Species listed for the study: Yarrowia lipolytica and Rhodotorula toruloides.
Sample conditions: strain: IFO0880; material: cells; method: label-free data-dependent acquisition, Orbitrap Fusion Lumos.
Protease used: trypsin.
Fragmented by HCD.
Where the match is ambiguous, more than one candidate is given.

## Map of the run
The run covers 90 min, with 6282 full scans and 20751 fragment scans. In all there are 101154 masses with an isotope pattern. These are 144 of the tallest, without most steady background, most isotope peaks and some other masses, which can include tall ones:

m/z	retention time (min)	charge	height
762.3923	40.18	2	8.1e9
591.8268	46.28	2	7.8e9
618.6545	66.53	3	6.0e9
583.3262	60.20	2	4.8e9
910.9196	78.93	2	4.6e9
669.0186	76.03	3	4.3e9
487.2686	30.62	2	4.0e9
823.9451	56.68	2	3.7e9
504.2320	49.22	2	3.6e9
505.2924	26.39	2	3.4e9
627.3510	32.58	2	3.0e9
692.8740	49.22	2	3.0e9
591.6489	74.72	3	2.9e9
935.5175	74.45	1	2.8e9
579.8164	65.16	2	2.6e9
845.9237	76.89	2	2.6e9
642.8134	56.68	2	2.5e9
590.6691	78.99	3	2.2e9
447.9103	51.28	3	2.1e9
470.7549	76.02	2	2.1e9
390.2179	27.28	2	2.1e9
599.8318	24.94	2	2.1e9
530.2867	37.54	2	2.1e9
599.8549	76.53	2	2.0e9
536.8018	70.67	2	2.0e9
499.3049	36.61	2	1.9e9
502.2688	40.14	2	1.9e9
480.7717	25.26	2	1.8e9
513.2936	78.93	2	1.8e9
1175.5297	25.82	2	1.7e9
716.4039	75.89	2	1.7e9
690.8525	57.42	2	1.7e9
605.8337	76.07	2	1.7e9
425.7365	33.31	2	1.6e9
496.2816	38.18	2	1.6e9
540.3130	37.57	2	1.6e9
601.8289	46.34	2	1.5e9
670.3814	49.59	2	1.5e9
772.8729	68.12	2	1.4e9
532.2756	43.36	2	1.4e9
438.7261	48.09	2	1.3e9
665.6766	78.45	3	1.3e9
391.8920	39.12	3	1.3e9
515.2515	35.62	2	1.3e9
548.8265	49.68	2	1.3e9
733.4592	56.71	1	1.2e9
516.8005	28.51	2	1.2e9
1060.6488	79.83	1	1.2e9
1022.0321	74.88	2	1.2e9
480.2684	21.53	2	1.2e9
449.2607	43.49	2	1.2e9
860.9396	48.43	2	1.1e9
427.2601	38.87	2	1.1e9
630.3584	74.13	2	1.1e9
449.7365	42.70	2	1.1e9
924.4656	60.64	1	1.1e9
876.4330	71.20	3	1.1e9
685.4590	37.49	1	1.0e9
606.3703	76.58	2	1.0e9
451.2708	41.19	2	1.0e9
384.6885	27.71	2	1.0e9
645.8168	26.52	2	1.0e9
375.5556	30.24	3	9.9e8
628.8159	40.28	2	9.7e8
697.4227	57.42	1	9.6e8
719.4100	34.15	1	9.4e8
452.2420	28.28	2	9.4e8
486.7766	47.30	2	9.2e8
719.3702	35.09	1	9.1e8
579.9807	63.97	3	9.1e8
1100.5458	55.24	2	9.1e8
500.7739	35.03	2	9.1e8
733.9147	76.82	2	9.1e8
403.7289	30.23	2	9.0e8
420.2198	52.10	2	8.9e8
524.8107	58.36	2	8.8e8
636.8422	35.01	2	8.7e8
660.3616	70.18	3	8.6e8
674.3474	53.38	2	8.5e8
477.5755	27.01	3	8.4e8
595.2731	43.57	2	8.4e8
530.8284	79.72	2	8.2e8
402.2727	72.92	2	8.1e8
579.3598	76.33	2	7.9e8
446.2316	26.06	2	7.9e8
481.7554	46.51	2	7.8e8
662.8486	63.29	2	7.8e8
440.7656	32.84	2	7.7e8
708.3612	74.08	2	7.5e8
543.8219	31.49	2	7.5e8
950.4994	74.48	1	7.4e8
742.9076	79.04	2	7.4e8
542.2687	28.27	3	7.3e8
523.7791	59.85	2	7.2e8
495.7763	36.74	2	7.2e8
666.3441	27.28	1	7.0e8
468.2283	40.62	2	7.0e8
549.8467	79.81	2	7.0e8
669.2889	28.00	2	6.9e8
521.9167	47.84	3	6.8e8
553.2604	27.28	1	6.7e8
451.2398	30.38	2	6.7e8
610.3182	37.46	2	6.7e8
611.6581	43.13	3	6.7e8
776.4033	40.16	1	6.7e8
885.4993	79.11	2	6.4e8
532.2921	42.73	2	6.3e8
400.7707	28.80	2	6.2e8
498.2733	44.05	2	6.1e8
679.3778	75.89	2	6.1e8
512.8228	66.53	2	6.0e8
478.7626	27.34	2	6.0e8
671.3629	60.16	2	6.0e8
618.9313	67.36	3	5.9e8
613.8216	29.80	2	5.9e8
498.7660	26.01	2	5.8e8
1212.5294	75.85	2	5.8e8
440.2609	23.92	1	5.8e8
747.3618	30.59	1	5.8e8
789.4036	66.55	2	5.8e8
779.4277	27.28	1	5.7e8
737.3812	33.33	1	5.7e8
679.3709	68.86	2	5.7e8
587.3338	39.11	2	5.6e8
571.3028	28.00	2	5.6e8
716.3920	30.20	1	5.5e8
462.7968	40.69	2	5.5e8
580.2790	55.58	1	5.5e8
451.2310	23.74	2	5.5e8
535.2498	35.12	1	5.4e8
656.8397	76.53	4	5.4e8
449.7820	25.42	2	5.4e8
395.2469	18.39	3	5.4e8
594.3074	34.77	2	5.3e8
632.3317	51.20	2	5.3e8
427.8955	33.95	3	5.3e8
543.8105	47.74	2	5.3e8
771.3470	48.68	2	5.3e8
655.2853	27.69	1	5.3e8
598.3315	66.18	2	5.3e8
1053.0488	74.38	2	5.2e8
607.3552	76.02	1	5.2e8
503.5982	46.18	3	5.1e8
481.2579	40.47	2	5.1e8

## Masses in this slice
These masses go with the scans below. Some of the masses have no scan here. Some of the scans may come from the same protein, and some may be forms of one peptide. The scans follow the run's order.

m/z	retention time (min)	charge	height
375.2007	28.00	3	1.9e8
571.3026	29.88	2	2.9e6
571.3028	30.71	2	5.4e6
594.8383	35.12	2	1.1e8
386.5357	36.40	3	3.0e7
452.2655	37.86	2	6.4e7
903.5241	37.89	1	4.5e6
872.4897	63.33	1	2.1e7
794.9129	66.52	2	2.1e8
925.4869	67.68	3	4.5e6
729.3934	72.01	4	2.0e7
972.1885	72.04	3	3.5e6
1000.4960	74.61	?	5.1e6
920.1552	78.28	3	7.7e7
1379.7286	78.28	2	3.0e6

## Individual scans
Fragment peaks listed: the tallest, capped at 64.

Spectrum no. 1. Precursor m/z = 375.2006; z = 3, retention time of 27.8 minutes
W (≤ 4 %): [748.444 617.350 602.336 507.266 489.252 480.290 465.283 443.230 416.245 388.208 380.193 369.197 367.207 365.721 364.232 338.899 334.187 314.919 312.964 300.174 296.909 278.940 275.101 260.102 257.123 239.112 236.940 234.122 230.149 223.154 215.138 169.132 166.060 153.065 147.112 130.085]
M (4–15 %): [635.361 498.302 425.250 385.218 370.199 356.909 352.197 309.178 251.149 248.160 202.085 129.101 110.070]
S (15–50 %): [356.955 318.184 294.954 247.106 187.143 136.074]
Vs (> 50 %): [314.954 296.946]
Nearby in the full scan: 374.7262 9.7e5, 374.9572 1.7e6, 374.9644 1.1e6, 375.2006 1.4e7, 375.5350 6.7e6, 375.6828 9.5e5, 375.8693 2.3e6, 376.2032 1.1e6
Explained peaks:
  110.070 imm H
  129.101 y(1)-H2O
  130.085 y(1)-NH3
  136.074 imm Y
  147.112 y(1)
  230.149 y(2)-H2O
  248.160 y(2)
  275.101 b(2)-H2O
  309.178 y(5)-H2O²⁺
  318.184 y(5)²⁺
  334.187 internal-T(-18.01)IH
  352.197 internal-LHT
  364.232 internal-IHL
  365.721 y(6)-H2O²⁺
  367.207 y(3)-H2O
  369.197 precursor-H2O³⁺
  385.218 y(3)
  388.208 internal-HLH
  416.245 y(7)²⁺
  480.290 y(4)-H2O
  489.252 internal-HLHT
  498.302 y(4)
  617.350 y(5)-H2O
  635.361 y(5)
  748.444 y(6)
Candidates:
1. EYT(-18.01)IHLHTK (tentative)
2. E(-18.01)YTIHLHTK (tentative)
From: BY PROTMAP: gi|472586916|gb|EMS24415.1| large subunit ribosomal protein L31e [Rhodosporidium toruloides NP11] gi|647394905|emb|CDR36140.1| RHTO0S01e15148g1_1 [Rhodosporidium toruloides] (FGENESH: predicted gene_1.698, A0A0K3C8A6)

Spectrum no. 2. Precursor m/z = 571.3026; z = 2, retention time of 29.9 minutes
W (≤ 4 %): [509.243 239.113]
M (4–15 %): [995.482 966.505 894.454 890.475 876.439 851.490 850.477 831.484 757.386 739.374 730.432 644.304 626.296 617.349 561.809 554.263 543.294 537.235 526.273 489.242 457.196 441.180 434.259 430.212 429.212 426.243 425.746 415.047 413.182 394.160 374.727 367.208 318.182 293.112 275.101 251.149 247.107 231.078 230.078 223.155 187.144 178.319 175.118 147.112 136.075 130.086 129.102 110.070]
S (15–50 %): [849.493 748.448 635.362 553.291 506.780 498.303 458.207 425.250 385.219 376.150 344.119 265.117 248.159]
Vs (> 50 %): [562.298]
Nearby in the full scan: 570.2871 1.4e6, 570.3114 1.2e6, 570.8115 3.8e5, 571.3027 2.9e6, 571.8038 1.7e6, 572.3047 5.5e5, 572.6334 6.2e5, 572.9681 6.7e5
Explained peaks:
  110.070 imm H
  129.102 y(1)-H2O
  130.086 y(1)-NH3
  136.075 imm Y
  147.112 y(1)
  223.155 internal-IH-CO
  239.113 internal-HT
  248.159 y(2)
  251.149 internal-IH
  265.117 a(2)
  275.101 b(2)-H2O
  293.112 b(2)
  318.182 y(5)²⁺
  367.208 y(3)-H2O
  374.727 y(6)²⁺
  376.150 b(3)-H2O
  385.219 y(3)
  394.160 b(3)
  425.250 y(7)²⁺
  498.303 y(4)
  506.780 y(8)²⁺
  562.298 precursor-H2O²⁺
  617.349 y(5)-H2O
  626.296 b(5)-H2O
  635.362 y(5)
  644.304 b(5)
  730.432 y(6)-H2O
  739.374 b(6)-H2O
  748.448 y(6)
  757.386 b(6)
  831.484 y(7)-H2O
  849.493 y(7)
  876.439 b(7)-H2O
  894.454 b(7)
  995.482 b(8)
Candidates:
1. EYTIHLHTK (firm)
From: BY PROTMAP: gi|472586916|gb|EMS24415.1| large subunit ribosomal protein L31e [Rhodosporidium toruloides NP11] gi|647394905|emb|CDR36140.1| RHTO0S01e15148g1_1 [Rhodosporidium toruloides] (FGENESH: predicted gene_1.698, A0A0K3C8A6)

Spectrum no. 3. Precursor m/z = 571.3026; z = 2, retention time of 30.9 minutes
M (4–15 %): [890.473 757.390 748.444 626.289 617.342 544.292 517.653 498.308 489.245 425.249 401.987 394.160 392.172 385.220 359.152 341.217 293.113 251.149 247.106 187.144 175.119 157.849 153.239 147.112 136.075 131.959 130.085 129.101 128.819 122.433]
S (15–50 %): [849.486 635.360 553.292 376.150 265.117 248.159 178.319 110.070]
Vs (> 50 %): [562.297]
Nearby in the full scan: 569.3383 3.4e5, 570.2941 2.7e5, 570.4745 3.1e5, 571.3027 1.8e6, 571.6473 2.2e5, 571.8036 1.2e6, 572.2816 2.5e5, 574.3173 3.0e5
The same precursor as scan 2. Shared peaks include scan 2's y(1), y(2), y(3), y(4), y(5), y(6), y(7) and y(7)²⁺.
Explained peaks:
  110.070 imm H
  129.101 y(1)-H2O
  130.085 y(1)-NH3
  136.075 imm Y
  147.112 y(1)
  248.159 y(2)
  251.149 internal-IH
  265.117 a(2)
  293.113 b(2)
  376.150 b(3)-H2O
  385.220 y(3)
  394.160 b(3)
  425.249 y(7)²⁺
  489.245 b(8)-H2O²⁺
  498.308 y(4)
  562.297 precursor-H2O²⁺
  617.342 y(5)-H2O
  626.289 b(5)-H2O
  635.360 y(5)
  748.444 y(6)
  757.390 b(6)
  849.486 y(7)
Candidates:
1. EYTIHLHTK (firm)
From: BY PROTMAP: gi|472586916|gb|EMS24415.1| large subunit ribosomal protein L31e [Rhodosporidium toruloides NP11] gi|647394905|emb|CDR36140.1| RHTO0S01e15148g1_1 [Rhodosporidium toruloides] (FGENESH: predicted gene_1.698, A0A0K3C8A6)

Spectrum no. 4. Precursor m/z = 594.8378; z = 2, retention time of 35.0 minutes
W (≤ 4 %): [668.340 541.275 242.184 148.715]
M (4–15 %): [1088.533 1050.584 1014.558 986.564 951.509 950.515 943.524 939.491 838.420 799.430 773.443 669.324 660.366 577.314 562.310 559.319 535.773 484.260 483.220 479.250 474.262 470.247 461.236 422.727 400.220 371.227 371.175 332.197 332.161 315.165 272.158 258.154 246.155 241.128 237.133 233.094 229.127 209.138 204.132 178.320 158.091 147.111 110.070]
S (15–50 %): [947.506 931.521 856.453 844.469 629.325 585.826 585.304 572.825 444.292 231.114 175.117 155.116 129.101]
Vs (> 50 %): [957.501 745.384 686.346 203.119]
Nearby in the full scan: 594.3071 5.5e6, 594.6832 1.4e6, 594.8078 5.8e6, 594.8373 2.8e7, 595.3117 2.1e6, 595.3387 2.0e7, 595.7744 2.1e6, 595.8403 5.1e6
Explained peaks:
  158.091 y(1)-NH3
  175.117 y(1)
  229.127 y(2)-NH3
  241.128 b(2)-NH3
  246.155 y(2)
  258.154 b(2)
  272.158 internal-SAL
  422.727 b(8)²⁺
  444.292 y(4)
  559.319 y(5)
  585.826 precursor-H2O²⁺
  660.366 y(6)
  745.384 b(7)
  773.443 y(7)
  844.469 b(8)
  931.521 y(9)
  943.524 b(9)
  986.564 a(10)
  1014.558 b(10)
Candidates:
1. TRSALTDVVAR (firm)
From: BY PROTMAP: gi|472586916|gb|EMS24415.1| large subunit ribosomal protein L31e [Rhodosporidium toruloides NP11] gi|647394905|emb|CDR36140.1| RHTO0S01e15148g1_1 [Rhodosporidium toruloides] (FGENESH: predicted gene_1.698, A0A0K3C8A6)
Probable second peptide in the scan: VMTGLGPAEQGK [z=2] - y(1) 147.111, y(2) 204.132, b(2) 231.114, b(3) 332.161, y(4) 461.236, y(6) 629.325, y(7) 686.346, y(8) 799.430, y(9) 856.453, y(10) 957.501, y(11) 1088.533

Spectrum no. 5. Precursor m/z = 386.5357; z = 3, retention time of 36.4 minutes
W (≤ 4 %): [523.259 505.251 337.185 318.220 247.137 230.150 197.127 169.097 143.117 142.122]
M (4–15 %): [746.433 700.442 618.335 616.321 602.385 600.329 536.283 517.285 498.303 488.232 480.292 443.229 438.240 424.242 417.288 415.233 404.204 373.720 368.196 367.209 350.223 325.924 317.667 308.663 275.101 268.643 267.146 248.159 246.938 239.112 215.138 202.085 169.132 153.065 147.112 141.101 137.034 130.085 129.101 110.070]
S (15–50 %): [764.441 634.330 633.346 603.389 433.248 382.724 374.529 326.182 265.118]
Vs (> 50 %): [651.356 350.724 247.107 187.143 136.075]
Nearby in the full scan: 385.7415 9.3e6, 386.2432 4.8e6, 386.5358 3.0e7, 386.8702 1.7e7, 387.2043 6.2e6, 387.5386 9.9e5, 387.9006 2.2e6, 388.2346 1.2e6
Compared with scan 2, the neutral mass is about 15.99 Da heavier. Shared peaks include scan 2's y(1), y(2) and y(4). Shifted by that mass, divided by the ion's charge: scan 2's y(5) to 651.356, y(5)²⁺ to 326.182, y(6) to 764.441, y(6)²⁺ to 382.724, y(7)²⁺ to 433.248.
Explained peaks:
  110.070 imm H
  129.101 y(1)-H2O
  130.085 y(1)-NH3
  136.075 imm Y
  147.112 y(1)
  187.143 internal-TI-CO
  197.127 internal-TI-H2O
  215.138 internal-TI
  230.150 y(2)-H2O
  239.112 internal-HT
  248.159 y(2)
  265.118 a(2)
  267.146 internal-IH(+15.99)
  275.101 b(2)-H2O
  317.667 y(5)-NH3²⁺
  326.182 y(5)²⁺
  367.209 y(3)-H2O
  368.196 y(3)-NH3
  373.720 y(6)-H2O²⁺
  382.724 y(6)²⁺
  404.204 internal-H(+15.99)LH
  424.242 y(7)-H2O²⁺
  433.248 y(7)²⁺
  480.292 y(4)-H2O
  498.303 y(4)
  505.251 internal-H(+15.99)LHT
  517.285 internal-IH(+15.99)LH
  633.346 y(5)-H2O
  634.330 y(5)-NH3
  651.356 y(5)
  746.433 y(6)-H2O
  764.441 y(6)
Candidates:
1. EYTIH(+15.99)LHTK (fair)
From: BY PROTMAP: gi|472586916|gb|EMS24415.1| large subunit ribosomal protein L31e [Rhodosporidium toruloides NP11] gi|647394905|emb|CDR36140.1| RHTO0S01e15148g1_1 [Rhodosporidium toruloides] (FGENESH: predicted gene_1.698, A0A0K3C8A6), if the peptide is right

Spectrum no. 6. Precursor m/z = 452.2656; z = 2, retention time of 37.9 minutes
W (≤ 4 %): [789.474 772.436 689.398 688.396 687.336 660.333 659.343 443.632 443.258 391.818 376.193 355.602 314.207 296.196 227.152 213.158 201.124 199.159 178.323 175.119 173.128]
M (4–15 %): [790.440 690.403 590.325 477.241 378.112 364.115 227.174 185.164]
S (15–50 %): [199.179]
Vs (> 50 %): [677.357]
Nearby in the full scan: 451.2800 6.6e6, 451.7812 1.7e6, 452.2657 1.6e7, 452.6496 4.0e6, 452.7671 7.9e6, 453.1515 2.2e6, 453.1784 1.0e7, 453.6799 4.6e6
Explained peaks:
  173.128 internal-IS-CO
  175.119 y(1)
  199.179 a(2)
  201.124 internal-IS
  227.174 b(2)
  296.196 b(3)-H2O
  314.207 b(3)
  376.193 y(3)
  443.258 precursor-H2O²⁺
  477.241 y(4)
  590.325 y(5)
  659.343 y(6)-H2O
  660.333 y(6)-NH3
  677.357 y(6)
  772.436 y(7)-H2O
  790.440 y(7)
Candidates:
1. IISLTNSR (firm)
From: Homoserine dehydrogenase (FGENESH: predicted gene_2.156, A0A0K3CD65)

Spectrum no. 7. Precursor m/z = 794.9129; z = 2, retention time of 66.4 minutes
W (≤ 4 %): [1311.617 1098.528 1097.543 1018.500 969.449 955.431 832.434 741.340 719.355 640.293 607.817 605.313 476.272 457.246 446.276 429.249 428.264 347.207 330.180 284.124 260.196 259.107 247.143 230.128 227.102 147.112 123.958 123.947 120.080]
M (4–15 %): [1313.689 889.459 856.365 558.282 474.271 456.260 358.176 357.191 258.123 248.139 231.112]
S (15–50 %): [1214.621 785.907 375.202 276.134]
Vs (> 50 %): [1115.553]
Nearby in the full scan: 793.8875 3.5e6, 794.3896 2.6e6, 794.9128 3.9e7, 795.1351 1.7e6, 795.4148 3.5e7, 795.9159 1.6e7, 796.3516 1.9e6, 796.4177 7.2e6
Explained peaks:
  120.080 imm F
  147.112 y(1)
  227.102 internal-PE
  247.143 internal-FV
  248.139 a(2)
  258.123 b(2)-H2O
  259.107 b(2)-NH3
  260.196 y(2)
  276.134 b(2)
  284.124 internal-PEG
  347.207 a(3)
  357.191 b(3)-H2O
  358.176 b(3)-NH3
  375.202 b(3)
  446.276 a(4)
  456.260 b(4)-H2O
  457.246 b(4)-NH3
  474.271 b(4)
  476.272 y(4)
  558.282 y(10)²⁺
  605.313 y(5)
  607.817 y(11)²⁺
  640.293 internal-PEGLNE
  719.355 y(6)
  785.907 precursor-H2O²⁺
  832.434 y(7)
  889.459 y(8)
  1018.500 y(9)
  1097.543 y(10)-H2O
  1098.528 y(10)-NH3
  1115.553 y(10)
  1311.617 b(12)-H2O
  1313.689 y(12)
Candidates:
1. QFVVPEGLNETDLK (firm)
From: Homoserine dehydrogenase (FGENESH: predicted gene_2.156, A0A0K3CD65)

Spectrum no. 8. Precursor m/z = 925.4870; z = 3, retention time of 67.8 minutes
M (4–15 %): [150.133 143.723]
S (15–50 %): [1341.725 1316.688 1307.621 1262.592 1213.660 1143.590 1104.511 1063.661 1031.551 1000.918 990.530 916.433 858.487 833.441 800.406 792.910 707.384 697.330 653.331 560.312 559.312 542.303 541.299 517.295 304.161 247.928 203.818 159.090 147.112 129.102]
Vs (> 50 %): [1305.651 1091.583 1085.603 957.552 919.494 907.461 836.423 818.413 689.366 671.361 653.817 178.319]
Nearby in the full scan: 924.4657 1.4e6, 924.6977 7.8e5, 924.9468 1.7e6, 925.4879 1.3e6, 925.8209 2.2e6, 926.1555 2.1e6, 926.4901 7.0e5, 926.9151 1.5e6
Explained peaks:
  129.102 y(1)-H2O
  147.112 y(1)
  517.295 y(5)
  653.331 y(13)²⁺
  671.361 b(13)²⁺
  792.910 b(16)²⁺
  833.441 b(17)-H2O²⁺
  836.423 y(19)-H2O²⁺
  858.487 b(7)
  919.494 y(9)
  957.552 b(8)
  990.530 y(10)
  1085.603 b(9)
  1091.583 y(11)
  1213.660 b(11)
  1305.651 y(13)
  1341.725 b(13)
Candidates:
1. YSQRPLIVQGAGAGADVTAM(+15.99)GVVADAIK (good)
From: Homoserine dehydrogenase (FGENESH: predicted gene_2.156, A0A0K3CD65)

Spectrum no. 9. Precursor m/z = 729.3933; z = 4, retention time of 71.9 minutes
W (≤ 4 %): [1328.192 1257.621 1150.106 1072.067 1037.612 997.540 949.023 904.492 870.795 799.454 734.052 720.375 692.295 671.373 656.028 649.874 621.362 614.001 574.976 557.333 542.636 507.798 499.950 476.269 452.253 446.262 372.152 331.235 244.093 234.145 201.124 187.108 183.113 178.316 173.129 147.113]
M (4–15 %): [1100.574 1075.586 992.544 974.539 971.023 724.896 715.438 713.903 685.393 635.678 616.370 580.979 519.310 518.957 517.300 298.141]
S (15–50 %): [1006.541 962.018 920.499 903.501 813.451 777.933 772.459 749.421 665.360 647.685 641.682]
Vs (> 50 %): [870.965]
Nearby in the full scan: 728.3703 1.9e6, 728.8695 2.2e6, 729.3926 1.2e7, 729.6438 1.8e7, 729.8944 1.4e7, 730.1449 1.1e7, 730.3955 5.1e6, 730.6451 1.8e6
Explained peaks:
  147.113 y(1)
  173.129 internal-VT-CO
  183.113 internal-VT-H2O
  201.124 internal-VT
  244.093 internal-GAD
  331.235 y(3)
  446.262 y(4)
  452.253 y(9)²⁺
  476.269 b(13)³⁺
  499.950 b(14)³⁺
  507.798 b(8)²⁺
  517.300 y(5)
  518.957 b(15)³⁺
  542.636 b(16)³⁺
  557.333 b(9)²⁺
  580.979 b(17)³⁺
  614.001 b(18)³⁺
  616.370 y(6)
  621.362 b(10)²⁺
  647.685 b(19)³⁺
  649.874 b(11)²⁺
  685.393 b(12)²⁺
  713.903 b(13)²⁺
  715.438 y(7)
  724.896 precursor-H2O⁴⁺
  734.052 b(22)³⁺
  749.421 b(14)²⁺
  772.459 y(8)
  777.933 b(15)²⁺
  813.451 b(16)²⁺
  870.965 b(17)²⁺
  903.501 y(9)
  920.499 b(18)²⁺
  962.018 b(19)-H2O²⁺
  971.023 b(19)²⁺
  974.539 y(10)
  1006.541 b(20)²⁺
  1072.067 b(21)²⁺
  1075.586 y(11)
  1100.574 b(22)²⁺
  1150.106 b(23)²⁺
  1328.192 b(27)²⁺
Candidates:
1. RYSQRPLIVQGAGAGADVTAMGVVADAIK (firm)
From: Homoserine dehydrogenase (FGENESH: predicted gene_2.156, A0A0K3CD65)

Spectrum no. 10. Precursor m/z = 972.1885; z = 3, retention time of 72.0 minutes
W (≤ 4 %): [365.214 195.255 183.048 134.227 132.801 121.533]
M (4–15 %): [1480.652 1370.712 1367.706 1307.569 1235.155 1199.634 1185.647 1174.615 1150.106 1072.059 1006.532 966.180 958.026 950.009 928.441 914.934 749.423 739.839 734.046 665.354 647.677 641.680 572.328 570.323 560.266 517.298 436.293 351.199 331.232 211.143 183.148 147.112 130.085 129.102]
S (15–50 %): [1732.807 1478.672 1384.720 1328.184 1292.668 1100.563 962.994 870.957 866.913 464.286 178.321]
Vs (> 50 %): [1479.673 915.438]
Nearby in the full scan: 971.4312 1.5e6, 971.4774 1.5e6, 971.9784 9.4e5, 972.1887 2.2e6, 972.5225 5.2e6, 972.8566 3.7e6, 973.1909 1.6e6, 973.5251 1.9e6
The same neutral mass as scan 9, in a different charge state and at about the same time. Recurring here: scan 9's b(20)²⁺, b(21)²⁺, b(22)²⁺, b(23)²⁺, b(27)²⁺, y(1), y(3) and y(5).
Explained peaks:
  129.102 y(1)-H2O
  130.085 y(1)-NH3
  147.112 y(1)
  331.232 y(3)
  517.298 y(5)
  749.423 b(14)²⁺
  870.957 b(17)²⁺
  966.180 precursor-H2O³⁺
  1006.532 b(20)²⁺
  1072.059 b(21)²⁺
  1100.563 b(22)²⁺
  1150.106 b(23)²⁺
  1199.634 b(24)²⁺
  1235.155 b(25)²⁺
  1292.668 b(26)²⁺
  1328.184 b(27)²⁺
  1370.712 y(28)-H2O²⁺
  1384.720 b(28)²⁺
Candidates:
1. RYSQRPLIVQGAGAGADVTAMGVVADAIK (good)
From: Homoserine dehydrogenase (FGENESH: predicted gene_2.156, A0A0K3CD65)

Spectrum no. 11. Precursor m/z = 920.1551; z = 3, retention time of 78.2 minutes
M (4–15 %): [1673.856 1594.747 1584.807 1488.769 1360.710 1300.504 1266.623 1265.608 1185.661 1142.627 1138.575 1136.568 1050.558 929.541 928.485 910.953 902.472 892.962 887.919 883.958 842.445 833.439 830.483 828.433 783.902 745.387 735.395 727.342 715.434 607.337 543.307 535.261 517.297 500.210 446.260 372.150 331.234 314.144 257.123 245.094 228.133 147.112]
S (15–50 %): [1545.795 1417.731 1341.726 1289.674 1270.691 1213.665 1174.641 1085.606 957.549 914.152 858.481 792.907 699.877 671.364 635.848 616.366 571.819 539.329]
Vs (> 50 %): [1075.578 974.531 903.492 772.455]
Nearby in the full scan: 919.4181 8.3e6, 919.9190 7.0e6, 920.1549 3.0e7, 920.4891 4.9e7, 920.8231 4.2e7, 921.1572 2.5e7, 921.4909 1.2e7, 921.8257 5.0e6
Relative to scan 8, this peptide measures about 16.00 Da lighter. The peaks in common include scan 8's b(8), b(9), b(11), b(13), b(13)²⁺, b(16)²⁺, y(1) and y(5). Moved by the same mass: that scan's y(9) to 903.492, y(10) to 974.531, y(11) to 1075.578, y(13) to 1289.674.
Explained peaks:
  147.112 y(1)
  228.133 internal-VQ
  257.123 internal-QGA
  314.144 internal-QGAG
  331.234 y(3)
  446.260 y(4)
  517.297 y(5)
  535.261 b(4)
  543.307 b(9)²⁺
  571.819 b(10)²⁺
  607.337 b(11)²⁺
  616.366 y(6)
  635.848 b(12)²⁺
  671.364 b(13)²⁺
  699.877 b(14)²⁺
  715.434 y(7)
  735.395 b(15)²⁺
  772.455 y(8)
  783.902 b(16)-H2O²⁺
  792.907 b(16)²⁺
  830.483 a(7)
  833.439 b(17)-H2O²⁺
  842.445 b(17)²⁺
  858.481 b(7)
  883.958 b(18)-H2O²⁺
  892.962 b(18)²⁺
  903.492 y(9)
  914.152 precursor-H2O³⁺
  928.485 b(19)²⁺
  957.549 b(8)
  974.531 y(10)
  1075.578 y(11)
  1085.606 b(9)
  1142.627 b(10)
  1174.641 y(12)
  1213.665 b(11)
  1270.691 b(12)
  1289.674 y(13)
  1341.726 b(13)
  1360.710 y(14)
  1417.731 y(15)
  1488.769 y(16)
  1545.795 y(17)
  1584.807 b(16)
  1673.856 y(19)
Candidates:
1. YSQRPLIVQGAGAGADVTAMGVVADAIK (firm)
From: Homoserine dehydrogenase (FGENESH: predicted gene_2.156, A0A0K3CD65)

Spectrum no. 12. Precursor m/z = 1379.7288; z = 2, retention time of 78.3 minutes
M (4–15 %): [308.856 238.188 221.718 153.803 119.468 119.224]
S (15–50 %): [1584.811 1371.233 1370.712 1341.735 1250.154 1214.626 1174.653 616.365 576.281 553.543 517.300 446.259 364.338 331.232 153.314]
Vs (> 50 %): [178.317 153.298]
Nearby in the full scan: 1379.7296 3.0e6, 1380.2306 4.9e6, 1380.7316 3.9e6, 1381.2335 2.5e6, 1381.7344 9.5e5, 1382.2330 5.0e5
The same neutral mass as scan 11, at another charge and at about the same time. The peaks in common include scan 11's b(13), b(16), y(3), y(4), y(5), y(6) and y(12).
Explained peaks:
  331.232 y(3)
  446.259 y(4)
  517.300 y(5)
  616.365 y(6)
  1174.653 y(12)
  1214.626 b(25)²⁺
  1250.154 b(26)²⁺
  1341.735 b(13)
  1370.712 precursor-H2O²⁺
  1371.233 precursor-NH3²⁺
  1584.811 b(16)
Candidates:
1. YSQRPLIVQGAGAGADVTAMGVVADAIK (good)
From: Homoserine dehydrogenase (FGENESH: predicted gene_2.156, A0A0K3CD65)

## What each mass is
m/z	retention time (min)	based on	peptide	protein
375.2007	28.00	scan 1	EYT(-18.01)IHLHTK (site uncertain)	BY PROTMAP: gi|472586916|gb|EMS24415.1| large subunit ribosomal protein L31e [Rhodosporidium toruloides NP11] gi|647394905|emb|CDR36140.1| RHTO0S01e15148g1_1 [Rhodosporidium toruloides] (A0A0K3C8A6)
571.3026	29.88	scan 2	EYTIHLHTK	BY PROTMAP: gi|472586916|gb|EMS24415.1| large subunit ribosomal protein L31e [Rhodosporidium toruloides NP11] gi|647394905|emb|CDR36140.1| RHTO0S01e15148g1_1 [Rhodosporidium toruloides] (A0A0K3C8A6)
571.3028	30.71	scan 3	EYTIHLHTK	BY PROTMAP: gi|472586916|gb|EMS24415.1| large subunit ribosomal protein L31e [Rhodosporidium toruloides NP11] gi|647394905|emb|CDR36140.1| RHTO0S01e15148g1_1 [Rhodosporidium toruloides] (A0A0K3C8A6)
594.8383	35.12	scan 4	TRSALTDVVAR	BY PROTMAP: gi|472586916|gb|EMS24415.1| large subunit ribosomal protein L31e [Rhodosporidium toruloides NP11] gi|647394905|emb|CDR36140.1| RHTO0S01e15148g1_1 [Rhodosporidium toruloides] (A0A0K3C8A6)
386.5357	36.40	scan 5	EYTIH(+15.99)LHTK (uncertain)	BY PROTMAP: gi|472586916|gb|EMS24415.1| large subunit ribosomal protein L31e [Rhodosporidium toruloides NP11] gi|647394905|emb|CDR36140.1| RHTO0S01e15148g1_1 [Rhodosporidium toruloides] (A0A0K3C8A6), if the peptide is right
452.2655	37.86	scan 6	IISLTNSR	Homoserine dehydrogenase (A0A0K3CD65)
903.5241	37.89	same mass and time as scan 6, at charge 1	IISLTNSR	Homoserine dehydrogenase (A0A0K3CD65)
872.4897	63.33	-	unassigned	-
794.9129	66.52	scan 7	QFVVPEGLNETDLK	Homoserine dehydrogenase (A0A0K3CD65)
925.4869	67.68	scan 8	YSQRPLIVQGAGAGADVTAM(+15.99)GVVADAIK	Homoserine dehydrogenase (A0A0K3CD65)
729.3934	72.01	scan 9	RYSQRPLIVQGAGAGADVTAMGVVADAIK	Homoserine dehydrogenase (A0A0K3CD65)
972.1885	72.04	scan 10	RYSQRPLIVQGAGAGADVTAMGVVADAIK	Homoserine dehydrogenase (A0A0K3CD65)
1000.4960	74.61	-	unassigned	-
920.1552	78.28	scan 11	YSQRPLIVQGAGAGADVTAMGVVADAIK	Homoserine dehydrogenase (A0A0K3CD65)
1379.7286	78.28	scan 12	YSQRPLIVQGAGAGADVTAMGVVADAIK	Homoserine dehydrogenase (A0A0K3CD65)

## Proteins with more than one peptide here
- Scans 1, 2, 3 and 4: 2 peptides of BY PROTMAP: gi|472586916|gb|EMS24415.1| large subunit ribosomal protein L31e [Rhodosporidium toruloides NP11] gi|647394905|emb|CDR36140.1| RHTO0S01e15148g1_1 [Rhodosporidium toruloides] (FGENESH: predicted gene_1.698, A0A0K3C8A6). These scans cover residues 12-31 of its 127 residues. Scan 5 may belong here too.
- Scans 6, 7, 8, 9, 10, 11 and 12: 4 peptides of Homoserine dehydrogenase (FGENESH: predicted gene_2.156, A0A0K3CD65). These scans cover residues 59-72, 169-176 and 494-522 of its 533 residues.